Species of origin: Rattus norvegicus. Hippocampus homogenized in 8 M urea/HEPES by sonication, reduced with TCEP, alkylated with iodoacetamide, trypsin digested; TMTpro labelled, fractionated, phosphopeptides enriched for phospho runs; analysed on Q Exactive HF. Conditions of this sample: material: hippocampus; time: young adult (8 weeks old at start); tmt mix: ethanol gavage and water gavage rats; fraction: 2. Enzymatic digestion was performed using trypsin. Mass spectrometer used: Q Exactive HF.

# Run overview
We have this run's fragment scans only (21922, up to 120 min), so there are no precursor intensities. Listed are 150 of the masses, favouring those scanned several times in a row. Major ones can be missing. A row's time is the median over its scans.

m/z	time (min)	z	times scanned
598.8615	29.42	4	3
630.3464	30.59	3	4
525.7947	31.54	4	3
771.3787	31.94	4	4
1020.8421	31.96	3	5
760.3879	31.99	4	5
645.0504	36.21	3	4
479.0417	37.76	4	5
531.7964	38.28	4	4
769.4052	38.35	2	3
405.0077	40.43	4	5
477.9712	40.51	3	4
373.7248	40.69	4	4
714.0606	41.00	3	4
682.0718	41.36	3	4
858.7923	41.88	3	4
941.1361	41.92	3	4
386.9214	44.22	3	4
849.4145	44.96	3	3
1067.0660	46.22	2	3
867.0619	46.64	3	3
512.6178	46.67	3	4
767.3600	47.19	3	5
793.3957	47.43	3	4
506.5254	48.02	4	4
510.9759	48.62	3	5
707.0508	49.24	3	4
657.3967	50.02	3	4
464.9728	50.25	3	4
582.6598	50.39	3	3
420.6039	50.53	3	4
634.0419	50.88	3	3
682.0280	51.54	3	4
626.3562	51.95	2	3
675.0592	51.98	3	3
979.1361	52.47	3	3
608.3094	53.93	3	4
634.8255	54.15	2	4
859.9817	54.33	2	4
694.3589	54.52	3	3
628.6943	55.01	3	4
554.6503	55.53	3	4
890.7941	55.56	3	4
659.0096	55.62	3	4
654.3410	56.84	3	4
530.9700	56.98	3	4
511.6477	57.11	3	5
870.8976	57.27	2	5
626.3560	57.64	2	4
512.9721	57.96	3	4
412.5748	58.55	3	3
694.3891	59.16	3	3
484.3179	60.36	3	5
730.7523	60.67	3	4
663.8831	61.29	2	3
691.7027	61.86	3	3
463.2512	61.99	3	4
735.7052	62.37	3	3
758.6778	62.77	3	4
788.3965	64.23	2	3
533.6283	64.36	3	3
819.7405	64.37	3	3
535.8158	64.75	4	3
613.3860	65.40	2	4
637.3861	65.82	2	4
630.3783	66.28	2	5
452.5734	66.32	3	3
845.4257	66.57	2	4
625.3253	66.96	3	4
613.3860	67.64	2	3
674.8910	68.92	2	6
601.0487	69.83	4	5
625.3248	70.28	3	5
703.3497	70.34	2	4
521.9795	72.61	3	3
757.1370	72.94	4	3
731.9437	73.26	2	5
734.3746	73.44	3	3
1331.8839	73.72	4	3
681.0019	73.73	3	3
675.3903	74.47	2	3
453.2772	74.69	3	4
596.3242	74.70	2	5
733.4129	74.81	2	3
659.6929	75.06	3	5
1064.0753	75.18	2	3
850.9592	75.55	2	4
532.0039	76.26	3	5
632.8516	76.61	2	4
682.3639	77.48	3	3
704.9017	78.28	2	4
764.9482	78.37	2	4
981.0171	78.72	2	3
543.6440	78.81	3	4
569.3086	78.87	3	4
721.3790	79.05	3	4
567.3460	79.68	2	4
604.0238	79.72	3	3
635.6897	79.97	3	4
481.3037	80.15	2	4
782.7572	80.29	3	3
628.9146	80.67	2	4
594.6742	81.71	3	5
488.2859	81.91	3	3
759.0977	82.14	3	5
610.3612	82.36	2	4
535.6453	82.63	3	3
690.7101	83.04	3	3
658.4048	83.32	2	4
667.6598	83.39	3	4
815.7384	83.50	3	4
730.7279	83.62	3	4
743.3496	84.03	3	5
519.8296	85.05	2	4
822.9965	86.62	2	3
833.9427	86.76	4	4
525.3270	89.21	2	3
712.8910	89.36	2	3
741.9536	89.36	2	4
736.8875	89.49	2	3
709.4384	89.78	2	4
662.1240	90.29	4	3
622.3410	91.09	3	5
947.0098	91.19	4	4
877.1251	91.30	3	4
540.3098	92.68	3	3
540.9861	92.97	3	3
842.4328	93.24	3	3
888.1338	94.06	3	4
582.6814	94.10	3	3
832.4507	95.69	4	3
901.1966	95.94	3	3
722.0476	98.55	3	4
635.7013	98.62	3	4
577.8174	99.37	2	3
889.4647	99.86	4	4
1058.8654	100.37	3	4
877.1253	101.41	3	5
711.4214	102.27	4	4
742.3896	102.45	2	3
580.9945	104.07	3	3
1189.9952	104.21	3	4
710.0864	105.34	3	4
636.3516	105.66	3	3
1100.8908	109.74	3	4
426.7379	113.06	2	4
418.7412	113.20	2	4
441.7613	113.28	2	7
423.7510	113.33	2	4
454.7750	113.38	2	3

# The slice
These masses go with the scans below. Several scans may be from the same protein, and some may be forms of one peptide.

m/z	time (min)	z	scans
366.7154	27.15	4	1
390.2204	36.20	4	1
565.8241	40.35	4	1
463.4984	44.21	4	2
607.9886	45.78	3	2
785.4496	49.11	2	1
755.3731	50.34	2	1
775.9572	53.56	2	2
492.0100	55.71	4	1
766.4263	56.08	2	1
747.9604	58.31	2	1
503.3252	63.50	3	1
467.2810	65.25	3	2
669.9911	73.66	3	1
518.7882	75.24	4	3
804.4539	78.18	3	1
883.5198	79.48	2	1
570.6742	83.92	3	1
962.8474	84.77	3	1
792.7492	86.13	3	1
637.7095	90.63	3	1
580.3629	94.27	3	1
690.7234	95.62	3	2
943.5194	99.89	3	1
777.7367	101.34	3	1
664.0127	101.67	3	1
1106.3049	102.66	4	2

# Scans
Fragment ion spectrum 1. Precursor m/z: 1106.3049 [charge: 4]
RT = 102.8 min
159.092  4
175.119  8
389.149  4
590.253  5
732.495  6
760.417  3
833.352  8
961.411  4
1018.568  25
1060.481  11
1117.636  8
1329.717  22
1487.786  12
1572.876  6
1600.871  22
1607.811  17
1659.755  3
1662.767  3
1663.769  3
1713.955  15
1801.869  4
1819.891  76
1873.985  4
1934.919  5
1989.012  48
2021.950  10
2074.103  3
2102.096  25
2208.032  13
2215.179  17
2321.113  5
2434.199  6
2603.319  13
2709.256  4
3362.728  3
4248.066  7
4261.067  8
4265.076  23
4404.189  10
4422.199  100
Matched peaks: 175.119 [y1+], 590.253 [y5+], 833.352 [y7+], 961.411 [y8+], 1060.481 [y9+], 1607.811 [y11+], 1819.891 [y13+], 1934.919 [y14+], 2021.950 [y15+], 2208.032 [y16+], 2321.113 [y17+], 2434.199 [y18+], 2709.256 [y20+], 1018.568 [b6+], 1117.636 [b7+], 1329.717 [b9+], 1487.786 [b11+], 1600.871 [b12+], 1713.955 [b13+], 1873.985 [b14+], 1989.012 [b15+], 2102.096 [b16+], 2215.179 [b17+], 2603.319 [b20+], 3362.728 [b24+], 4248.066 [b32+], 1801.869 [y13-H2O+], 1572.876 [a12+], 2074.103 [a16+], 4422.199 [parent+], 389.149 [int. LC(+57.02)D], 760.417 [int. DPDK(+304.21)], 159.092 [imm W]
Hits: {"(+304.21)-IMRPTDVPDTGLLC(+57.02)DLLWSDPDK(+304.21)DVQGWGENDR": "high, 99%"}
Source protein: Serine/threonine-protein phosphatase PP1-beta catalytic subunit (Ppp1cb, P62142)

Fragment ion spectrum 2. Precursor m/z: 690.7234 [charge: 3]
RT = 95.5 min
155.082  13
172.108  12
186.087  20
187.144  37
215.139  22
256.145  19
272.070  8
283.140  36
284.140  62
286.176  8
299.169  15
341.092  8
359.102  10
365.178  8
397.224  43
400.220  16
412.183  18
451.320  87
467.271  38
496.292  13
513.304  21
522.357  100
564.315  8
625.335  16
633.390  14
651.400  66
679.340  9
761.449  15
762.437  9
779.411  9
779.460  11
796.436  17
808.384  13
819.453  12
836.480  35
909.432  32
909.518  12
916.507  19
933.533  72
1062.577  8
Matched peaks: 451.320 [y1+], 522.357 [y2+], 651.400 [y3+], 779.460 [y4+], 836.480 [y5+], 933.533 [y6+], 467.271 [y6++], 1062.577 [y7+], 215.139 [b2+], 286.176 [b3+], 400.220 [b4+], 513.304 [b5+], 796.436 [b7+], 909.518 [b8+], 633.390 [y3-H2O+], 761.449 [y4-H2O+], 762.437 [y4-NH3+], 819.453 [y5-NH3+], 916.507 [y6-NH3+], 779.411 [b7-NH3+], 187.144 [a2+], 155.082 [int. PG], 186.087 [int. AN], 256.145 [int. PW-CO], 283.140 [int. PGQ], 284.140 [int. PW], 299.169 [int. LAN], 397.224 [int. LPW], 412.183 [int. EPGQ], 496.292 [int. PWIV], 625.335 [int. PWIVE]
Hits: {"TLANLPWIVEPGQEAK(+304.21)": "high, 99%"}
Source protein: Ankyrin repeat and sterile alpha motif domain-containing protein 1B (Anks1b, P0C6S7)

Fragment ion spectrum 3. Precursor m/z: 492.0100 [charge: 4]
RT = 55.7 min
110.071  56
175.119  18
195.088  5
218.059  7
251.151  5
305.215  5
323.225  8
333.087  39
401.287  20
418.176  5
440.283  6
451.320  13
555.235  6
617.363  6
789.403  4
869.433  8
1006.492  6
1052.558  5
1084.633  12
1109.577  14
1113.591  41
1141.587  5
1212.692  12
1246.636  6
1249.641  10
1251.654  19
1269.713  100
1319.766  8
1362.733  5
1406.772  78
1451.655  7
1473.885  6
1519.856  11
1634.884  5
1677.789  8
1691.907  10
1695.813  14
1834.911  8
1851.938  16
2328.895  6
Matched peaks: 175.119 [y1+], 401.287 [y3+], 617.363 [y5+], 110.071 [imm H], 305.215 [intact tag]
Hits: {"(+304.21)-IC(+57.02)GDIHGQYTDLLR": "low, 60%"}
Source protein: Serine/threonine-protein phosphatase PP1-beta catalytic subunit (Ppp1cb, P62142), if the peptide is right

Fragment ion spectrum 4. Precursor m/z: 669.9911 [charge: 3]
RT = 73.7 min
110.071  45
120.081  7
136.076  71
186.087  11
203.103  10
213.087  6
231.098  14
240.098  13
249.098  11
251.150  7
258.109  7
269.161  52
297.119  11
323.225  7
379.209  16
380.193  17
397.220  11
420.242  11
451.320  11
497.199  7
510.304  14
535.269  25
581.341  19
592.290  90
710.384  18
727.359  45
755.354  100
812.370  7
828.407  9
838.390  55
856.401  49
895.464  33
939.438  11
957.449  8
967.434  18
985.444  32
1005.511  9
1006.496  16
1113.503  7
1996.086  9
Matched peaks: 269.161 [y2+], 397.220 [y3+], 510.304 [y4+], 581.341 [y5+], 710.384 [y6+], 895.464 [y8+], 420.242 [b1+], 535.269 [b2+], 592.290 [b3+], 755.354 [b4+], 856.401 [b5+], 985.444 [b6+], 1113.503 [b7+], 251.150 [y2-H2O+], 379.209 [y3-H2O+], 380.193 [y3-NH3+], 1005.511 [y9-H2O+], 1006.496 [y9-NH3+], 838.390 [b5-H2O+], 967.434 [b6-H2O+], 727.359 [a4+], 828.407 [a5+], 957.449 [a6+], 186.087 [int. QG], 203.103 [int. TE-CO], 213.087 [int. TE-H2O], 231.098 [int. TE], 240.098 [int. EQ-H2O], 258.109 [int. EQ], 110.071 [imm H], 136.076 [imm Y]
Hits: {"(+304.21)-DDGYTEQGQEALQHL": "high, 99%"}
Source protein: RILP-like protein 1 (Rilpl1, D3ZUQ0)

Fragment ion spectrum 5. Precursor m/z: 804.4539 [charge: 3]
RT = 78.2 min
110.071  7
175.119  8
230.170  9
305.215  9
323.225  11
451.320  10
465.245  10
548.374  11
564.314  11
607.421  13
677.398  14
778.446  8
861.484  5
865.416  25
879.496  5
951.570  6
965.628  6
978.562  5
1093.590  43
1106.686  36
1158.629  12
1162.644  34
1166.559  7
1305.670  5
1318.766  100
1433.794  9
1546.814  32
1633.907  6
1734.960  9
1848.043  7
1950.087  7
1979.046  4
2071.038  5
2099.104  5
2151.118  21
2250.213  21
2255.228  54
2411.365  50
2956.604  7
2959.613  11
Matched peaks: 451.320 [y1+], 607.421 [y2+], 1106.686 [y7+], 1318.766 [y9+], 1433.794 [y10+], 1633.907 [y12+], 1734.960 [y13+], 1848.043 [y14+], 465.245 [b1+], 564.314 [b2+], 677.398 [b3+], 778.446 [b4+], 879.496 [b5+], 978.562 [b6+], 1093.590 [b7+], 1305.670 [b9+], 861.484 [b5-H2O+], 305.215 [intact tag]
Hits: {"(+304.21)-C(+57.02)VLTTVDPDTGIIDRK(+304.21)": "high, 99%"}
Source protein: Mitochondrial amidoxime reducing component 2 (Mtarc2, O88994)

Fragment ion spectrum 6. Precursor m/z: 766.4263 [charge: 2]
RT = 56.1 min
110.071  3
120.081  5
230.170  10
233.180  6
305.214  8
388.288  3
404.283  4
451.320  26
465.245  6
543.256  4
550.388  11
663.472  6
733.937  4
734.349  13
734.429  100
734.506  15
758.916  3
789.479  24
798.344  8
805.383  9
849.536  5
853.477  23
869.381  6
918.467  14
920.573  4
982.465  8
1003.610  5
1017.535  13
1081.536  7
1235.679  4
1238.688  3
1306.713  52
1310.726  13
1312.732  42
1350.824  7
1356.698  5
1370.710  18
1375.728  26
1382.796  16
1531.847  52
Matched peaks: 451.320 [y1+], 550.388 [y2+], 663.472 [y3+], 734.506 [y4+], 849.536 [y5+], 920.573 [y6+], 465.245 [b1+], 798.344 [b4+], 869.381 [b5+], 982.465 [b6+], 1081.536 [b7+], 1003.610 [y7-CH4SO+], 734.349 [b4-CH4SO+], 805.383 [b5-CH4SO+], 918.467 [b6-CH4SO+], 1017.535 [b7-CH4SO+], 734.429 [parent-CH4SO++], 1531.847 [parent+], 305.214 [intact tag]
Hits: {"(+304.21)-C(+57.02)M(+15.99)ADALVK(+304.21)": "high, 99%"}
Source protein: MICOS complex subunit Mic10 (Micos10, B2RYW8)

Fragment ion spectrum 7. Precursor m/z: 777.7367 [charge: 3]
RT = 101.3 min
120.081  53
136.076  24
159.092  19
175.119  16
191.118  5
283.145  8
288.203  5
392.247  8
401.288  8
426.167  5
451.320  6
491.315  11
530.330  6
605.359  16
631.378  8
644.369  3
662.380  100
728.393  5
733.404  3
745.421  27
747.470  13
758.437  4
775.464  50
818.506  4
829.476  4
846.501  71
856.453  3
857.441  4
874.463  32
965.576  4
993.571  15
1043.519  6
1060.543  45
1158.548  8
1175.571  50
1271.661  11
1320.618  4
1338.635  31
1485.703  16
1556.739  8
Matched peaks: 175.119 [y1+], 288.203 [y2+], 401.288 [y3+], 530.330 [y4+], 631.378 [y5+], 745.421 [y6+], 874.463 [y7+], 1060.543 [y8+], 1175.571 [y9+], 1338.635 [y10+], 1485.703 [y11+], 1556.739 [y12+], 392.247 [b1+], 491.315 [b2+], 605.359 [b3+], 662.380 [b4+], 775.464 [b5+], 846.501 [b6+], 993.571 [b7+], 1271.661 [b9+], 728.393 [y6-NH3+], 856.453 [y7-H2O+], 857.441 [y7-NH3+], 1043.519 [y8-NH3+], 1158.548 [y9-NH3+], 1320.618 [y10-H2O+], 644.369 [b4-H2O+], 758.437 [b5-NH3+], 829.476 [b6-NH3+], 747.470 [a5+], 818.506 [a6+], 965.576 [a7+], 426.167 [int. FYD], 120.081 [imm F], 136.076 [imm Y], 159.092 [imm W]
Hits: {"(+304.21)-SVNGLAFYDWENTELIR": "high, 99%"}
Source protein: Coatomer subunit beta' (Copb2, O35142)

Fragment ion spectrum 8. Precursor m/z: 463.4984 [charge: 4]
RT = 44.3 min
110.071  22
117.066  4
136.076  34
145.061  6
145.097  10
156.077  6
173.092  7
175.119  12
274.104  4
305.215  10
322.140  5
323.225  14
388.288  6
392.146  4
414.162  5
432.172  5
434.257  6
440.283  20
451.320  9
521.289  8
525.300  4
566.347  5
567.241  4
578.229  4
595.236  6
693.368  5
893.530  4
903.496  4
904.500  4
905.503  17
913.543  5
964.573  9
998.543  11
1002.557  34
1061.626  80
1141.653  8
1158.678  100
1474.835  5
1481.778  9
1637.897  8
Matched peaks: no ion series assigned
Hits: unknown

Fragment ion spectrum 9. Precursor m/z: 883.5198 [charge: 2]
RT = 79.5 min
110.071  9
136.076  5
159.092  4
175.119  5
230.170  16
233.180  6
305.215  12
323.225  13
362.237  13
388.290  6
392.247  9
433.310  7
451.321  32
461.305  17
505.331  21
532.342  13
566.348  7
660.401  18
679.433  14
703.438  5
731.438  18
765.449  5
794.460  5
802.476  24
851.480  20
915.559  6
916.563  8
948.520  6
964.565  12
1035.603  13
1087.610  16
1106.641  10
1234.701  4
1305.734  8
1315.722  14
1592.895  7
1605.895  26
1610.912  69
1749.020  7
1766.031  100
Matched peaks: 451.321 [y1+], 566.348 [y2+], 679.433 [y3+], 794.460 [y4+], 851.480 [y5+], 964.565 [y6+], 1035.603 [y7+], 1106.641 [y8+], 1234.701 [y9+], 1305.734 [y10+], 362.237 [b1+], 461.305 [b2+], 532.342 [b3+], 660.401 [b4+], 731.438 [b5+], 802.476 [b6+], 915.559 [b7+], 1087.610 [b9+], 1315.722 [b11+], 433.310 [a2+], 1766.031 [parent+], 305.215 [intact tag]
Hits: {"(+304.21)-GVAQAALGDLDK(+304.21)": "high, 99%"}
Source protein: FK506-binding protein-like (Fkbpl, Q6MG81)

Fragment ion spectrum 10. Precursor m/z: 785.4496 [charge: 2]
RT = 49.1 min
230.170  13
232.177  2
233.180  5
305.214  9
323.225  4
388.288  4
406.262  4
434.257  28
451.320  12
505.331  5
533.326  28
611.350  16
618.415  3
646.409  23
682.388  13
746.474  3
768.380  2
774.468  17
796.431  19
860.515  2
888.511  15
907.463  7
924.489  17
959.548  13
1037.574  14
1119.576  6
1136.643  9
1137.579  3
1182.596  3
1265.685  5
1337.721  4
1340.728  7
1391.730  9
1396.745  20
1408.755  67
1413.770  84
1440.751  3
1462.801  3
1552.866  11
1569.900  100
Matched peaks: 451.320 [y1+], 611.350 [y2+], 682.388 [y3+], 796.431 [y4+], 924.489 [y5+], 1037.574 [y6+], 1136.643 [y7+], 434.257 [b1+], 533.326 [b2+], 646.409 [b3+], 774.468 [b4+], 888.511 [b5+], 959.548 [b6+], 1119.576 [b7+], 907.463 [y5-NH3+], 406.262 [a1+], 505.331 [a2+], 618.415 [a3+], 746.474 [a4+], 860.515 [a5+], 1569.900 [parent+], 305.214 [intact tag]
Hits: {"(+304.21)-EVIQNAC(+57.02)K(+304.21)": "high, 99%"}
Source protein: Clustered mitochondria protein homolog (Cluh, A0A0U1RRV5)

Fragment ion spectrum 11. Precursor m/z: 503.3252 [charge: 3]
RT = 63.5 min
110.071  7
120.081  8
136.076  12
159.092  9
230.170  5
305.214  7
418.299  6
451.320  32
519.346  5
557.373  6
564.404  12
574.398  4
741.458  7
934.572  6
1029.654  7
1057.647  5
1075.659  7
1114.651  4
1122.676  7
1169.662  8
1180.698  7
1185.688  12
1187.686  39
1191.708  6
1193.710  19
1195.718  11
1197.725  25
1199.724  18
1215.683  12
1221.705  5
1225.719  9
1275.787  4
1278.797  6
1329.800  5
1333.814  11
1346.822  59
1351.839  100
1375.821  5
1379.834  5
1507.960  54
Matched peaks: 451.320 [y1+], 564.404 [y2+], 934.572 [y5+], 418.299 [b1+], 574.398 [b2+], 1057.647 [b6+], 557.373 [b2-NH3+], 741.458 [b4-NH3+], 1029.654 [a6+], 1507.960 [parent+], 159.092 [imm W], 305.214 [intact tag]
Hits: {"(+304.21)-LRPSWIK(+304.21)": "high, 98%"}
Source protein: Focadhesin (Focad, F1LU27)

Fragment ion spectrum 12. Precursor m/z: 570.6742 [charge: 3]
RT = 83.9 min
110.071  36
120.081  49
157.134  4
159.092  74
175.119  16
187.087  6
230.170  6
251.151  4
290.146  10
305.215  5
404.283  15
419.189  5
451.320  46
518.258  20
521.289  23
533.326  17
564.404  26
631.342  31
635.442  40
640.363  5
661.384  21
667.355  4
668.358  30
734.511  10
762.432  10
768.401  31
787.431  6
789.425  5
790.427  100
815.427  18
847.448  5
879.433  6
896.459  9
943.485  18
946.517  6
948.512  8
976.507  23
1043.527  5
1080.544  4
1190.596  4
Matched peaks: 451.320 [y1+], 564.404 [y2+], 635.442 [y3+], 734.511 [y4+], 404.283 [b1+], 533.326 [b2+], 661.384 [b3+], 790.427 [b4+], 976.507 [b5+], 762.432 [a4+], 948.512 [a5+], 159.092 [imm W], 305.215 [intact tag]
Hits: {"(+304.21)-VEQEWVAIK(+304.21)": "high, 99%"}
Source protein: Dual specificity tyrosine-phosphorylation-regulated kinase 1A (Dyrk1a, Q63470)
Another precursor seems to contribute: (+304.21)-TDFFQHLVEDR/3 at m/z 570.96, with 175.119 [y1+], 290.146 [y2+], 419.189 [y3+], 518.258 [y4+], 521.289 [b2+], 631.342 [y5+], 668.358 [b3+], 768.401 [y6+], 815.427 [b4+], 896.459 [y7+], 943.485 [b5+], 1043.527 [y8+], 1080.544 [b6+], 1190.596 [y9+]

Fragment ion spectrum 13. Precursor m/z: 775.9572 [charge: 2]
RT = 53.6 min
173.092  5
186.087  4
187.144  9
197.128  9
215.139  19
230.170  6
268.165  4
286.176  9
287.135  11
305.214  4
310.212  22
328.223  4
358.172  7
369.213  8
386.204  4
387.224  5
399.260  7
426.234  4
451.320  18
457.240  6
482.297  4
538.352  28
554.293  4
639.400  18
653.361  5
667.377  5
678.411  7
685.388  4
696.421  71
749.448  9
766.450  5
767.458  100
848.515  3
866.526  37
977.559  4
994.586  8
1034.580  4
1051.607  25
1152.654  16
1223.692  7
Matched peaks: 451.320 [y1+], 538.352 [y2+], 639.400 [y3+], 696.421 [y4+], 767.458 [y5+], 866.526 [y6+], 994.586 [y7+], 1051.607 [y8+], 1152.654 [y9+], 1223.692 [y10+], 215.139 [b2+], 328.223 [b3+], 399.260 [b4+], 685.388 [b7+], 678.411 [y4-H2O+], 749.448 [y5-H2O+], 848.515 [y6-H2O+], 977.559 [y7-NH3+], 1034.580 [y8-NH3+], 197.128 [b2-H2O+], 310.212 [b3-H2O+], 482.297 [b5-H2O+], 667.377 [b7-H2O+], 766.450 [b8-H2O+], 187.144 [a2+], 173.092 [int. AT], 186.087 [int. GQ], 268.165 [int. TIA-H2O], 286.176 [int. TIA], 287.135 [int. TGQ], 358.172 [int. ATGQ], 386.204 [int. TGQV], 387.224 [int. TIAT], 305.214 [intact tag]
Hits: {"ITIATGQVAGTSK(+304.21)": "high, 99%"}
Source protein: Echinoderm microtubule-associated protein-like 1 (Eml1, Q4V8C3)

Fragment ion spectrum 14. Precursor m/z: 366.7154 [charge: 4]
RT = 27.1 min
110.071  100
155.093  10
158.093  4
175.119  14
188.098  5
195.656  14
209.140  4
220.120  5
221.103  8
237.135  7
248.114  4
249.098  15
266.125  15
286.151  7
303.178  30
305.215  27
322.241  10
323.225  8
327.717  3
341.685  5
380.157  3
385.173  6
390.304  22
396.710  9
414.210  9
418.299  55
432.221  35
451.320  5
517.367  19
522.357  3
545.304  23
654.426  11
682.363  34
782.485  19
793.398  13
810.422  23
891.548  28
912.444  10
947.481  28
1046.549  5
Matched peaks: 175.119 [y1+], 303.178 [y2+], 432.221 [y3+], 545.304 [y4+], 682.363 [y5+], 341.685 [y5++], 810.422 [y6+], 947.481 [y7+], 1046.549 [y8+], 418.299 [b1+], 517.367 [b2+], 654.426 [b3+], 327.717 [b3++], 782.485 [b4+], 158.093 [y1-NH3+], 286.151 [y2-NH3+], 414.210 [y3-H2O+], 793.398 [y6-NH3+], 396.710 [y6-H2O++], 390.304 [a1+], 209.140 [int. VH-CO], 237.135 [int. VH], 266.125 [int. HQ], 110.071 [imm H], 305.215 [intact tag]
Hits: {"(+304.21)-IVHQHLEQR": "high, 99%"}
Source protein: Ermin (Ermn, Q5RJL0)

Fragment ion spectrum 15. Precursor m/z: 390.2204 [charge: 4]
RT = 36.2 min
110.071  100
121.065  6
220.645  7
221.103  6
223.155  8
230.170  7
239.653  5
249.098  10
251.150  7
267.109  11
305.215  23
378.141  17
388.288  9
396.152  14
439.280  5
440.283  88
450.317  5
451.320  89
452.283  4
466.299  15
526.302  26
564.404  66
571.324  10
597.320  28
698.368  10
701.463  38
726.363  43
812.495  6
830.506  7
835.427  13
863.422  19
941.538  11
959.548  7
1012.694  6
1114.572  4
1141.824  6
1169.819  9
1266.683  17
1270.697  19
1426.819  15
Matched peaks: 451.320 [y1+], 564.404 [y2+], 701.463 [y3+], 830.506 [y4+], 959.548 [y5+], 812.495 [y4-H2O+], 941.538 [y5-H2O+], 571.324 [a2+], 223.155 [int. HL-CO], 249.098 [int. EH-H2O], 251.150 [int. HL], 267.109 [int. EH], 378.141 [int. EEH-H2O], 396.152 [int. EEH], 110.071 [imm H], 305.215 [intact tag]
Hits: {"(+304.21)-MYEEHLK(+304.21)": "high, 99%"}
Source protein: Enhancer of rudimentary homolog (Erh, A0A8I6GLN9)

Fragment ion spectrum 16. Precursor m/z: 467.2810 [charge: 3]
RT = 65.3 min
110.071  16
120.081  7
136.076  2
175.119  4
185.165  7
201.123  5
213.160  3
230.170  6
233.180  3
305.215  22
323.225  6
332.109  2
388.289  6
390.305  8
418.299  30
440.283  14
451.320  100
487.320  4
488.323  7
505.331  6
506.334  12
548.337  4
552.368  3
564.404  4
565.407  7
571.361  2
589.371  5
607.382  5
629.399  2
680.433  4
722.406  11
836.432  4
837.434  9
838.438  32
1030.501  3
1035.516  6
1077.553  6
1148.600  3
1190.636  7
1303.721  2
Matched peaks: 451.320 [y1+], 564.404 [y2+], 418.299 [b1+], 505.331 [b2+], 836.432 [b5+], 487.320 [b2-H2O+], 390.305 [a1+], 332.109 [int. TDD], 305.215 [intact tag]
Hits: {"(+304.21)-LSTDDLK(+304.21)": "fairly high, 95%"}
Source protein: Sodium channel regulatory subunit beta-2 (Scn2b, P54900)

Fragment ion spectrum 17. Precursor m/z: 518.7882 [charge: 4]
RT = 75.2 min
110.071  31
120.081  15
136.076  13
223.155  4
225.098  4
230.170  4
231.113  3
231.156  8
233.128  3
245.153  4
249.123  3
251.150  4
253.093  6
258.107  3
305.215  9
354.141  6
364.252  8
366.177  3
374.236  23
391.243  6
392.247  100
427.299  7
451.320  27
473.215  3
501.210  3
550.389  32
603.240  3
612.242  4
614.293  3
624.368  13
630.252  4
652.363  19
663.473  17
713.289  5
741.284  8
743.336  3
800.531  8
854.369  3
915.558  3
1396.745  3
Matched peaks: 451.320 [y1+], 550.389 [y2+], 663.473 [y3+], 800.531 [y4+], 915.558 [y5+], 392.247 [b1+], 652.363 [b3+], 364.252 [a1+], 624.368 [a3+], 223.155 [int. HL-CO], 225.098 [int. DH-CO], 231.113 [int. FT-H2O], 249.123 [int. FT], 251.150 [int. HL], 253.093 [int. DH], 258.107 [int. QE], 354.141 [int. TDH], 366.177 [int. DHL], 501.210 [int. FTDH], 110.071 [imm H], 120.081 [imm F], 136.076 [imm Y], 305.215 [intact tag]
Hits: {"(+304.21)-SPYQEFTDHLVK(+304.21)": "high, 99%"}
Source protein: Small ribosomal subunit protein uS5 (Rps2, P27952)

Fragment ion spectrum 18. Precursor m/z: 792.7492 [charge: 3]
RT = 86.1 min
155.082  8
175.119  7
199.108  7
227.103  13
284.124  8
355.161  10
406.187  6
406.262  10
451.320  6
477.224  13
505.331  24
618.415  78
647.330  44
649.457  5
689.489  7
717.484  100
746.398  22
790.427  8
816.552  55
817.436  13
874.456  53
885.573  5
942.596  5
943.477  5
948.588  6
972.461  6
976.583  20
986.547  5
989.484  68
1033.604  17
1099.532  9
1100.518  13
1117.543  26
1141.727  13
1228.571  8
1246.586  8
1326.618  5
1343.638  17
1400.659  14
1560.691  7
Matched peaks: 175.119 [y1+], 406.187 [y3+], 477.224 [y4+], 647.330 [y6+], 746.398 [y7+], 817.436 [y8+], 874.456 [y9+], 989.484 [y10+], 1117.543 [y11+], 1246.586 [y12+], 1343.638 [y13+], 1400.659 [y14+], 1560.691 [y15+], 406.262 [b1+], 505.331 [b2+], 618.415 [b3+], 717.484 [b4+], 816.552 [b5+], 976.583 [b6+], 1033.604 [b7+], 972.461 [y10-NH3+], 1100.518 [y11-NH3+], 1228.571 [y12-H2O+], 1326.618 [y13-NH3+], 689.489 [a4+], 948.588 [a6+], 155.082 [int. GP], 199.108 [int. PE-CO], 227.103 [int. PE], 284.124 [int. GPE], 355.161 [int. PEQ]
Hits: {"(+304.21)-TVLVVC(+57.02)GPEQN(+0.98)GAVGLAC(+57.02)AR": "high, 99%"}
Source protein: NADH dehydrogenase [ubiquinone] 1 alpha subcomplex subunit 13 (Yjefn3, A0ABK0LD16)

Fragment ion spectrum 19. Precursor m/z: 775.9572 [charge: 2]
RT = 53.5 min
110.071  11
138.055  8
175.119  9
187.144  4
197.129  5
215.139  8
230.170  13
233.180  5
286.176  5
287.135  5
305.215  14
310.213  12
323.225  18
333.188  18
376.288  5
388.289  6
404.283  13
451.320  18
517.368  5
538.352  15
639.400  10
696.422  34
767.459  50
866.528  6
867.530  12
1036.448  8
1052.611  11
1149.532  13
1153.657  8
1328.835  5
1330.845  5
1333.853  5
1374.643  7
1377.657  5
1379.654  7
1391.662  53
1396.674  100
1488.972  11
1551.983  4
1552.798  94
The same precursor as scan 13 and at about the same time. Shared peaks include that scan's b2+, y1+, y2+, y3+, y4+, y5+ and y6+.
Matched peaks: 451.320 [y1+], 538.352 [y2+], 639.400 [y3+], 696.422 [y4+], 767.459 [y5+], 866.528 [y6+], 215.139 [b2+], 197.129 [b2-H2O+], 310.213 [b3-H2O+], 187.144 [a2+], 286.176 [int. TIA], 287.135 [int. TGQ], 305.215 [intact tag]
Hits: {"ITIATGQVAGTSK(+304.21)": "high, 99%"}
Source protein: Echinoderm microtubule-associated protein-like 1 (Eml1, Q4V8C3)

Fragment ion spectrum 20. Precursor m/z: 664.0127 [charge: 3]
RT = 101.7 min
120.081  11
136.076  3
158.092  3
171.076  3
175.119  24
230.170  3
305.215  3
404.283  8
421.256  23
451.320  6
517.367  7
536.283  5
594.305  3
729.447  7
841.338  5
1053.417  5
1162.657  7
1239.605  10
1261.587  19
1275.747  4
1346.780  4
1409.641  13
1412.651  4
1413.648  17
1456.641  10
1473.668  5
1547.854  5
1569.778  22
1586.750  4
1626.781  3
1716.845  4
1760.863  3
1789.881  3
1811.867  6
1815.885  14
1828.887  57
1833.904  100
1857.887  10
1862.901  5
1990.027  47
Matched peaks: 175.119 [y1+], 421.256 [y3+], 536.283 [y4+], 1239.605 [y10+], 1473.668 [y12+], 1586.750 [y13+], 404.283 [b1+], 517.367 [b2+], 1569.778 [b11+], 1716.845 [b12+], 158.092 [y1-NH3+], 1456.641 [y12-NH3+], 1990.027 [parent+], 120.081 [imm F], 305.215 [intact tag]
Hits: {"(+304.21)-VIPDC(+57.02)SLTLEDFVR and a sodium ion in place of a proton (+21.982 Da), position not fixed by the fragments": "fairly high, 90%"}
Source protein: PHD finger protein 24 (Phf24, A0A8I6GMB9)

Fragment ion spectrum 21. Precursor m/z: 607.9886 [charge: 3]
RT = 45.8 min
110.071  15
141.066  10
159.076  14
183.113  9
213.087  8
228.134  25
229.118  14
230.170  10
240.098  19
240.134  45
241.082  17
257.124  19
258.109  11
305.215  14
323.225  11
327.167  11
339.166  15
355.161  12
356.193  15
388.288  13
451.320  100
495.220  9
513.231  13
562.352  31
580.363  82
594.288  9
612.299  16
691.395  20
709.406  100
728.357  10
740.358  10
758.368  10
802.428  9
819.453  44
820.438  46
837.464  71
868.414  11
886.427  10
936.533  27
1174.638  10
Matched peaks: 451.320 [y1+], 580.363 [y2+], 709.406 [y3+], 837.464 [y4+], 936.533 [y5+], 159.076 [b2+], 758.368 [b8+], 886.427 [b9+], 562.352 [y2-H2O+], 691.395 [y3-H2O+], 819.453 [y4-H2O+], 820.438 [y4-NH3+], 1174.638 [y7-H2O+], 141.066 [b2-H2O+], 240.134 [b3-H2O+], 513.231 [b6-H2O+], 612.299 [b7-H2O+], 740.358 [b8-H2O+], 868.414 [b9-H2O+], 228.134 [int. VQ], 229.118 [int. VE], 240.098 [int. QE-H2O], 257.124 [int. QQ], 258.109 [int. QE], 356.193 [int. VQQ], 305.215 [intact tag]
Hits: {"GTVEGSVQQVQEEK(+304.21)": "high, 99%"}
Source protein: PHD finger protein 24 (Phf24, A0A8I6GMB9)

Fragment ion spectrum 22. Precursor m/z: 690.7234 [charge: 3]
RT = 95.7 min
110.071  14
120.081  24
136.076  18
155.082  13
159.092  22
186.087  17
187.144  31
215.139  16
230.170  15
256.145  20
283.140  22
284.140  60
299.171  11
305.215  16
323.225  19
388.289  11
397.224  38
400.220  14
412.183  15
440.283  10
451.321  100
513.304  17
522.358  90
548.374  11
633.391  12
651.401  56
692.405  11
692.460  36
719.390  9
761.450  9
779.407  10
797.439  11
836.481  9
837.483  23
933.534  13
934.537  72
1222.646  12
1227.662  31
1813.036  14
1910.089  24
The same precursor as scan 2 and at about the same time. Recurring here: that scan's b2+, b4+, b5+, y1+, y2+, y3+, y5+ and y6+.
Matched peaks: 451.321 [y1+], 522.358 [y2+], 651.401 [y3+], 836.481 [y5+], 933.534 [y6+], 215.139 [b2+], 400.220 [b4+], 513.304 [b5+], 633.391 [y3-H2O+], 761.450 [y4-H2O+], 779.407 [b7-NH3+], 187.144 [a2+], 155.082 [int. PG], 186.087 [int. AN], 256.145 [int. PW-CO], 283.140 [int. PGQ], 284.140 [int. PW], 299.171 [int. LAN], 397.224 [int. LPW], 412.183 [int. EPGQ], 159.092 [imm W], 305.215 [intact tag]
Hits: {"TLANLPWIVEPGQEAK(+304.21)": "high, 99%"}
Source protein: Ankyrin repeat and sterile alpha motif domain-containing protein 1B (Anks1b, P0C6S7)

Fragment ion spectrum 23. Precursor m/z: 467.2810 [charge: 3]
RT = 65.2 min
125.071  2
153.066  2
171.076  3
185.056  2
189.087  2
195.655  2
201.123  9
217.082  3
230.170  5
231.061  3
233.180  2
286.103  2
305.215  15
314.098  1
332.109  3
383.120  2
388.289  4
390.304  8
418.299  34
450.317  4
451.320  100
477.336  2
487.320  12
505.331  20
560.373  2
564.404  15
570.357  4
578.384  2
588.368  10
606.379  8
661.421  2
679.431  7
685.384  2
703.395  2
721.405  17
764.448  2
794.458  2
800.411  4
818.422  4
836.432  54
The same precursor as scan 16 and at about the same time. Recurring here: scan 16's b1+, b2+, b5+, y1+ and y2+.
Matched peaks: 451.320 [y1+], 564.404 [y2+], 679.431 [y3+], 794.458 [y4+], 418.299 [b1+], 505.331 [b2+], 606.379 [b3+], 721.405 [b4+], 836.432 [b5+], 661.421 [y3-H2O+], 487.320 [b2-H2O+], 588.368 [b3-H2O+], 703.395 [b4-H2O+], 818.422 [b5-H2O+], 390.304 [a1+], 477.336 [a2+], 578.384 [a3+], 171.076 [int. ST-H2O], 189.087 [int. ST], 217.082 [int. TD], 231.061 [int. DD], 314.098 [int. TDD-H2O], 332.109 [int. TDD], 305.215 [intact tag]
Hits: {"(+304.21)-LSTDDLK(+304.21)": "high, 99%"}
Source protein: Sodium channel regulatory subunit beta-2 (Scn2b, P54900)

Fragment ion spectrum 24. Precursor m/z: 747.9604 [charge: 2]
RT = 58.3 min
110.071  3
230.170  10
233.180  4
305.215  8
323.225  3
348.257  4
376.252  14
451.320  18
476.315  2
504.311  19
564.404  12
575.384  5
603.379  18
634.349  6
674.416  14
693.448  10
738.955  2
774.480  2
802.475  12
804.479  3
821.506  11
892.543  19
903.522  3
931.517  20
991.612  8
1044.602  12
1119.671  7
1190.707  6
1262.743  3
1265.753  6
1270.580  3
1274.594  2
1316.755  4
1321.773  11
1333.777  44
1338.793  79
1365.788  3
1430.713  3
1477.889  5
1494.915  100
Matched peaks: 451.320 [y1+], 564.404 [y2+], 693.448 [y3+], 821.506 [y4+], 892.543 [y5+], 991.612 [y6+], 1119.671 [y7+], 376.252 [b1+], 504.311 [b2+], 603.379 [b3+], 674.416 [b4+], 802.475 [b5+], 931.517 [b6+], 1044.602 [b7+], 804.479 [y4-NH3+], 348.257 [a1+], 476.315 [a2+], 575.384 [a3+], 774.480 [a5+], 903.522 [a6+], 738.955 [parent-H2O++], 1494.915 [parent+], 305.215 [intact tag]
Hits: {"(+304.21)-AQVAQELK(+304.21)": "high, 99%"}
Source protein: Mitochondrial ubiquitin ligase activator of NFKB 1 (Mul1, D4A1H7)

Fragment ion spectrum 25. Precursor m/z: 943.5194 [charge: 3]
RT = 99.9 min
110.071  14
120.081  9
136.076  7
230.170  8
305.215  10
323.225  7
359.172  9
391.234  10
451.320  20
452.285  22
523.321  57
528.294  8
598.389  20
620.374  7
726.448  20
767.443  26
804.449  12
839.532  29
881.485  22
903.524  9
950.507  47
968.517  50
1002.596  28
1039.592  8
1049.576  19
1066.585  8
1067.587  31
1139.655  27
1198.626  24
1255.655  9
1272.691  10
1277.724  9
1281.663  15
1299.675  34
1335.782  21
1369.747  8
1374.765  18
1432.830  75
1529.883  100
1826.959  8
Matched peaks: 451.320 [y1+], 598.389 [y2+], 726.448 [y3+], 839.532 [y4+], 1002.596 [y5+], 1139.655 [y6+], 1335.782 [y8+], 1432.830 [y9+], 1529.883 [y10+], 452.285 [b1+], 523.321 [b2+], 620.374 [b3+], 767.443 [b4+], 881.485 [b5+], 968.517 [b6+], 1067.587 [b7+], 1198.626 [b8+], 1299.675 [b9+], 1826.959 [b14+], 950.507 [b6-H2O+], 1049.576 [b7-H2O+], 1281.663 [b9-H2O+], 1039.592 [a7+], 359.172 [int. PFN], 391.234 [int. PPPV], 528.294 [int. PPPVH], 110.071 [imm H], 120.081 [imm F], 136.076 [imm Y], 305.215 [intact tag]
Hits: {"(+304.21)-FAPFNSVMTPPPVHYLQFK(+304.21)": "high, 99%"}
Source protein: N-alpha-acetyltransferase 35, NatC auxiliary subunit (Naa35, Q6DKG0)

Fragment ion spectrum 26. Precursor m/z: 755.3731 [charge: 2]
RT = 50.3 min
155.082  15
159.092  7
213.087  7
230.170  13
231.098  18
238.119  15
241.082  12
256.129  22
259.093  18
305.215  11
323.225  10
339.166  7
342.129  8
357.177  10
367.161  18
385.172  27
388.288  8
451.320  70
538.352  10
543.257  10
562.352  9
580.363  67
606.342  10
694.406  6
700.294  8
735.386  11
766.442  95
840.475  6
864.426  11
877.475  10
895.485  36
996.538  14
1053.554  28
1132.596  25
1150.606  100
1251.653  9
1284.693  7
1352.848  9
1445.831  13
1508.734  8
Matched peaks: 451.320 [y1+], 580.363 [y2+], 766.442 [y3+], 895.485 [y4+], 996.538 [y5+], 1053.554 [y6+], 1150.606 [y7+], 1251.653 [y8+], 259.093 [b2+], 562.352 [y2-H2O+], 877.475 [y4-H2O+], 1132.596 [y7-H2O+], 241.082 [b2-H2O+], 342.129 [b3-H2O+], 231.098 [a2+], 155.082 [int. PG], 238.119 [int. TPG-H2O], 256.129 [int. TPG], 357.177 [int. TPGT], 385.172 [int. ETPG], 700.294 [int. PGTEWE], 159.092 [imm W], 305.215 [intact tag]
Hits: {"EETPGTEWEK(+304.21)": "high, 99%"}
Source protein: Clathrin light chain B (Cltb, P08082)

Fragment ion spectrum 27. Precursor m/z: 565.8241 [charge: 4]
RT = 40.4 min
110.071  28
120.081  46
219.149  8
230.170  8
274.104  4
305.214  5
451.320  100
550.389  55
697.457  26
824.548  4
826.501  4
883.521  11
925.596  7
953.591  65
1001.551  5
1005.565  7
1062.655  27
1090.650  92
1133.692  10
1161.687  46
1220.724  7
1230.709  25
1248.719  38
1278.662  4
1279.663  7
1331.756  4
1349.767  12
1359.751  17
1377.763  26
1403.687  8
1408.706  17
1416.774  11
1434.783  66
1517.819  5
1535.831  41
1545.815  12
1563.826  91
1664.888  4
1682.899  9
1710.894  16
Matched peaks: 451.320 [y1+], 550.389 [y2+], 697.457 [y3+], 826.501 [y4+], 883.521 [y5+], 824.548 [b2+], 953.591 [b3+], 1090.650 [b4+], 1161.687 [b5+], 1248.719 [b6+], 1377.763 [b7+], 1434.783 [b8+], 1563.826 [b9+], 1710.894 [b10+], 1230.709 [b6-H2O+], 1359.751 [b7-H2O+], 1416.774 [b8-H2O+], 1545.815 [b9-H2O+], 925.596 [a3+], 1062.655 [a4+], 1133.692 [a5+], 1220.724 [a6+], 1349.767 [a7+], 1535.831 [a9+], 1682.899 [a10+], 274.104 [int. SEG], 110.071 [imm H], 120.081 [imm F], 305.214 [intact tag]
Hits: {"(+304.21)-K(+304.21)SEHASEGEFVK(+304.21)": "high, 99%"}
Source protein: Basigin (Bsg, P26453)

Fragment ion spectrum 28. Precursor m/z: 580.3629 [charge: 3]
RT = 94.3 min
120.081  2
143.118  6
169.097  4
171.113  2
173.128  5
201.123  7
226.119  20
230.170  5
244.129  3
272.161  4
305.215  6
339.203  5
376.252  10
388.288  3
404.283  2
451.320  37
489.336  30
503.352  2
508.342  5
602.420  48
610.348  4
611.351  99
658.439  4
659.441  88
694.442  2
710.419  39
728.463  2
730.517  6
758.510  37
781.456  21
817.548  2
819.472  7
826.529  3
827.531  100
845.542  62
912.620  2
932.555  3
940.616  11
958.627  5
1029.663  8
Matched peaks: 451.320 [y1+], 508.342 [y2+], 694.442 [y4+], 404.283 [b1+], 503.352 [b2+], 602.420 [b3+], 819.472 [b5+], 932.555 [b6+], 305.215 [intact tag]
Hits: {"(+304.21)-VVVC(+57.02)GLLSVGK(+304.21)": "high, 98%"}
Source protein: NFKB inhibitor interacting Ras-like 1 (Nkiras1, A0A8I6APQ3)

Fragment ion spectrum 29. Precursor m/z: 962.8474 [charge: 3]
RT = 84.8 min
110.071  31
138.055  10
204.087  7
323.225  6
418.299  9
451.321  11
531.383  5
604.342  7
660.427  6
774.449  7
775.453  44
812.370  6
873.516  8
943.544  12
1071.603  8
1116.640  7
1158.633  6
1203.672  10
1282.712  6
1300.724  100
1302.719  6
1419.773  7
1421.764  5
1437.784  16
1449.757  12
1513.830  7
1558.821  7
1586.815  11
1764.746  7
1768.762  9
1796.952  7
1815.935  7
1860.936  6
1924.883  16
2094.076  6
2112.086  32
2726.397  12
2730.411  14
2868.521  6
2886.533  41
Matched peaks: 604.342 [y6+], 774.449 [y8+], 873.516 [y9+], 1116.640 [y12+], 1203.672 [y13+], 1300.724 [y14+], 1437.784 [y15+], 1815.935 [y19+], 2112.086 [y22+], 418.299 [b1+], 531.383 [b2+], 660.427 [b3+], 775.453 [b4+], 943.544 [b6+], 1071.603 [b7+], 1158.633 [b8+], 1449.757 [b11+], 1586.815 [b12+], 1282.712 [y14-H2O+], 1419.773 [y15-H2O+], 2094.076 [y22-H2O+], 1421.764 [a11+], 1558.821 [a12+], 2886.533 [parent+], 110.071 [imm H]
Hits: {"(+304.21)-IIEDPAQSSGFHPSGSVVAVGTLTGR": "high, 99%"}
Source protein: Echinoderm microtubule-associated protein-like 1 (Eml1, Q4V8C3)

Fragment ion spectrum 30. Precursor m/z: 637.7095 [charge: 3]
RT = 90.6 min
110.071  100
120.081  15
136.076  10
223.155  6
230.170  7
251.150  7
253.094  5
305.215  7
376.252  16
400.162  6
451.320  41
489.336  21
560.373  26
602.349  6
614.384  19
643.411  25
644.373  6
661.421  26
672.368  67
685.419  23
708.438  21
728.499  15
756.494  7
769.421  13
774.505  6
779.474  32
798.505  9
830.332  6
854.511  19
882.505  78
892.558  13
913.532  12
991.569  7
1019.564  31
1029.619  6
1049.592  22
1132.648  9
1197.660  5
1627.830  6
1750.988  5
Matched peaks: 451.320 [y1+], 708.438 [y3+], 779.474 [y4+], 892.558 [y5+], 1029.619 [y6+], 672.368 [b3+], 769.421 [b4+], 882.505 [b5+], 1019.564 [b6+], 1132.648 [b7+], 602.349 [b8++], 644.373 [a3+], 854.511 [a5+], 991.569 [a6+], 223.155 [int. IH-CO], 251.150 [int. IH], 110.071 [imm H], 120.081 [imm F], 136.076 [imm Y], 305.215 [intact tag]
Hits: {"(+304.21)-GYFPIHLAAWK(+304.21)": "high, 99%"}
Source protein: Ankyrin repeat and sterile alpha motif domain-containing protein 1B (Anks1b, P0C6S7)

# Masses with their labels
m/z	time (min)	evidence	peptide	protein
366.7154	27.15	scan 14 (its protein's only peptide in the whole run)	(+304.21)-IVHQHLEQR	Ermn (rests on one peptide)
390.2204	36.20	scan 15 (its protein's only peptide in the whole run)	(+304.21)-MYEEHLK(+304.21)	Erh (rests on one peptide)
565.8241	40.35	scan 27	(+304.21)-K(+304.21)SEHASEGEFVK(+304.21)	Bsg
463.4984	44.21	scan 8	unlabelled	-
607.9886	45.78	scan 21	GTVEGSVQQVQEEK(+304.21)	Phf24
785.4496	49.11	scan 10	(+304.21)-EVIQNAC(+57.02)K(+304.21)	Cluh
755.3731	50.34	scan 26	EETPGTEWEK(+304.21)	Cltb
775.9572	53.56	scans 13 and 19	ITIATGQVAGTSK(+304.21)	Eml1
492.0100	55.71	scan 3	(+304.21)-IC(+57.02)GDIHGQYTDLLR (uncertain)	Ppp1cb, if the peptide is right
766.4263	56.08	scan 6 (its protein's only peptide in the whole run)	(+304.21)-C(+57.02)M(+15.99)ADALVK(+304.21)	Micos10 (rests on one peptide)
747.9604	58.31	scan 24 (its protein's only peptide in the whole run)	(+304.21)-AQVAQELK(+304.21)	Mul1 (rests on one peptide)
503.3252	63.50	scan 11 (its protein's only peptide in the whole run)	(+304.21)-LRPSWIK(+304.21)	Focad (rests on one peptide)
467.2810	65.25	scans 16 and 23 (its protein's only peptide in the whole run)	(+304.21)-LSTDDLK(+304.21)	Scn2b (rests on one peptide)
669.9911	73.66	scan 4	(+304.21)-DDGYTEQGQEALQHL	Rilpl1
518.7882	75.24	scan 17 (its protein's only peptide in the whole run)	(+304.21)-SPYQEFTDHLVK(+304.21)	Rps2 (rests on one peptide)
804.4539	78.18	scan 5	(+304.21)-C(+57.02)VLTTVDPDTGIIDRK(+304.21)	Mtarc2
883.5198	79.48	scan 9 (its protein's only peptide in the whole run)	(+304.21)-GVAQAALGDLDK(+304.21)	Fkbpl (rests on one peptide)
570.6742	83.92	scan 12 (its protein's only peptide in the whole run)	(+304.21)-VEQEWVAIK(+304.21)	Dyrk1a (rests on one peptide)
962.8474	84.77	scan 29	(+304.21)-IIEDPAQSSGFHPSGSVVAVGTLTGR	Eml1
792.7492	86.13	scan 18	(+304.21)-TVLVVC(+57.02)GPEQN(+0.98)GAVGLAC(+57.02)AR	Yjefn3
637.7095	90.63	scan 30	(+304.21)-GYFPIHLAAWK(+304.21)	Anks1b
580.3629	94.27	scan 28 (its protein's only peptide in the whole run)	(+304.21)-VVVC(+57.02)GLLSVGK(+304.21)	Nkiras1 (rests on one peptide)
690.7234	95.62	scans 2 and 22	TLANLPWIVEPGQEAK(+304.21)	Anks1b
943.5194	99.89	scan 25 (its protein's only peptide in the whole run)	(+304.21)-FAPFNSVMTPPPVHYLQFK(+304.21)	Naa35 (rests on one peptide)
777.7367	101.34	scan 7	(+304.21)-SVNGLAFYDWENTELIR	Copb2
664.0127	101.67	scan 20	(+304.21)-VIPDC(+57.02)SLTLEDFVR and a sodium ion in place of a proton (+21.982 Da), position not fixed by the fragments	Phf24
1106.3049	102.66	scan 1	(+304.21)-IMRPTDVPDTGLLC(+57.02)DLLWSDPDK(+304.21)DVQGWGENDR	Ppp1cb

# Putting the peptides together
- Scans 2, 22 and 30: 2 peptides of Ankyrin repeat and sterile alpha motif domain-containing protein 1B (Anks1b, P0C6S7). These scans cover residues 92-102 and 1233-1248 of its 1260 residues.
- Scans 13, 19 and 29: 2 peptides of Echinoderm microtubule-associated protein-like 1 (Eml1, Q4V8C3). These scans cover residues 283-295 and 581-606 of its 814 residues.
- Scans 20 and 21: 2 peptides of PHD finger protein 24 (Phf24, A0A8I6GMB9). These scans cover residues 46-59 and 212-225 of its 400 residues.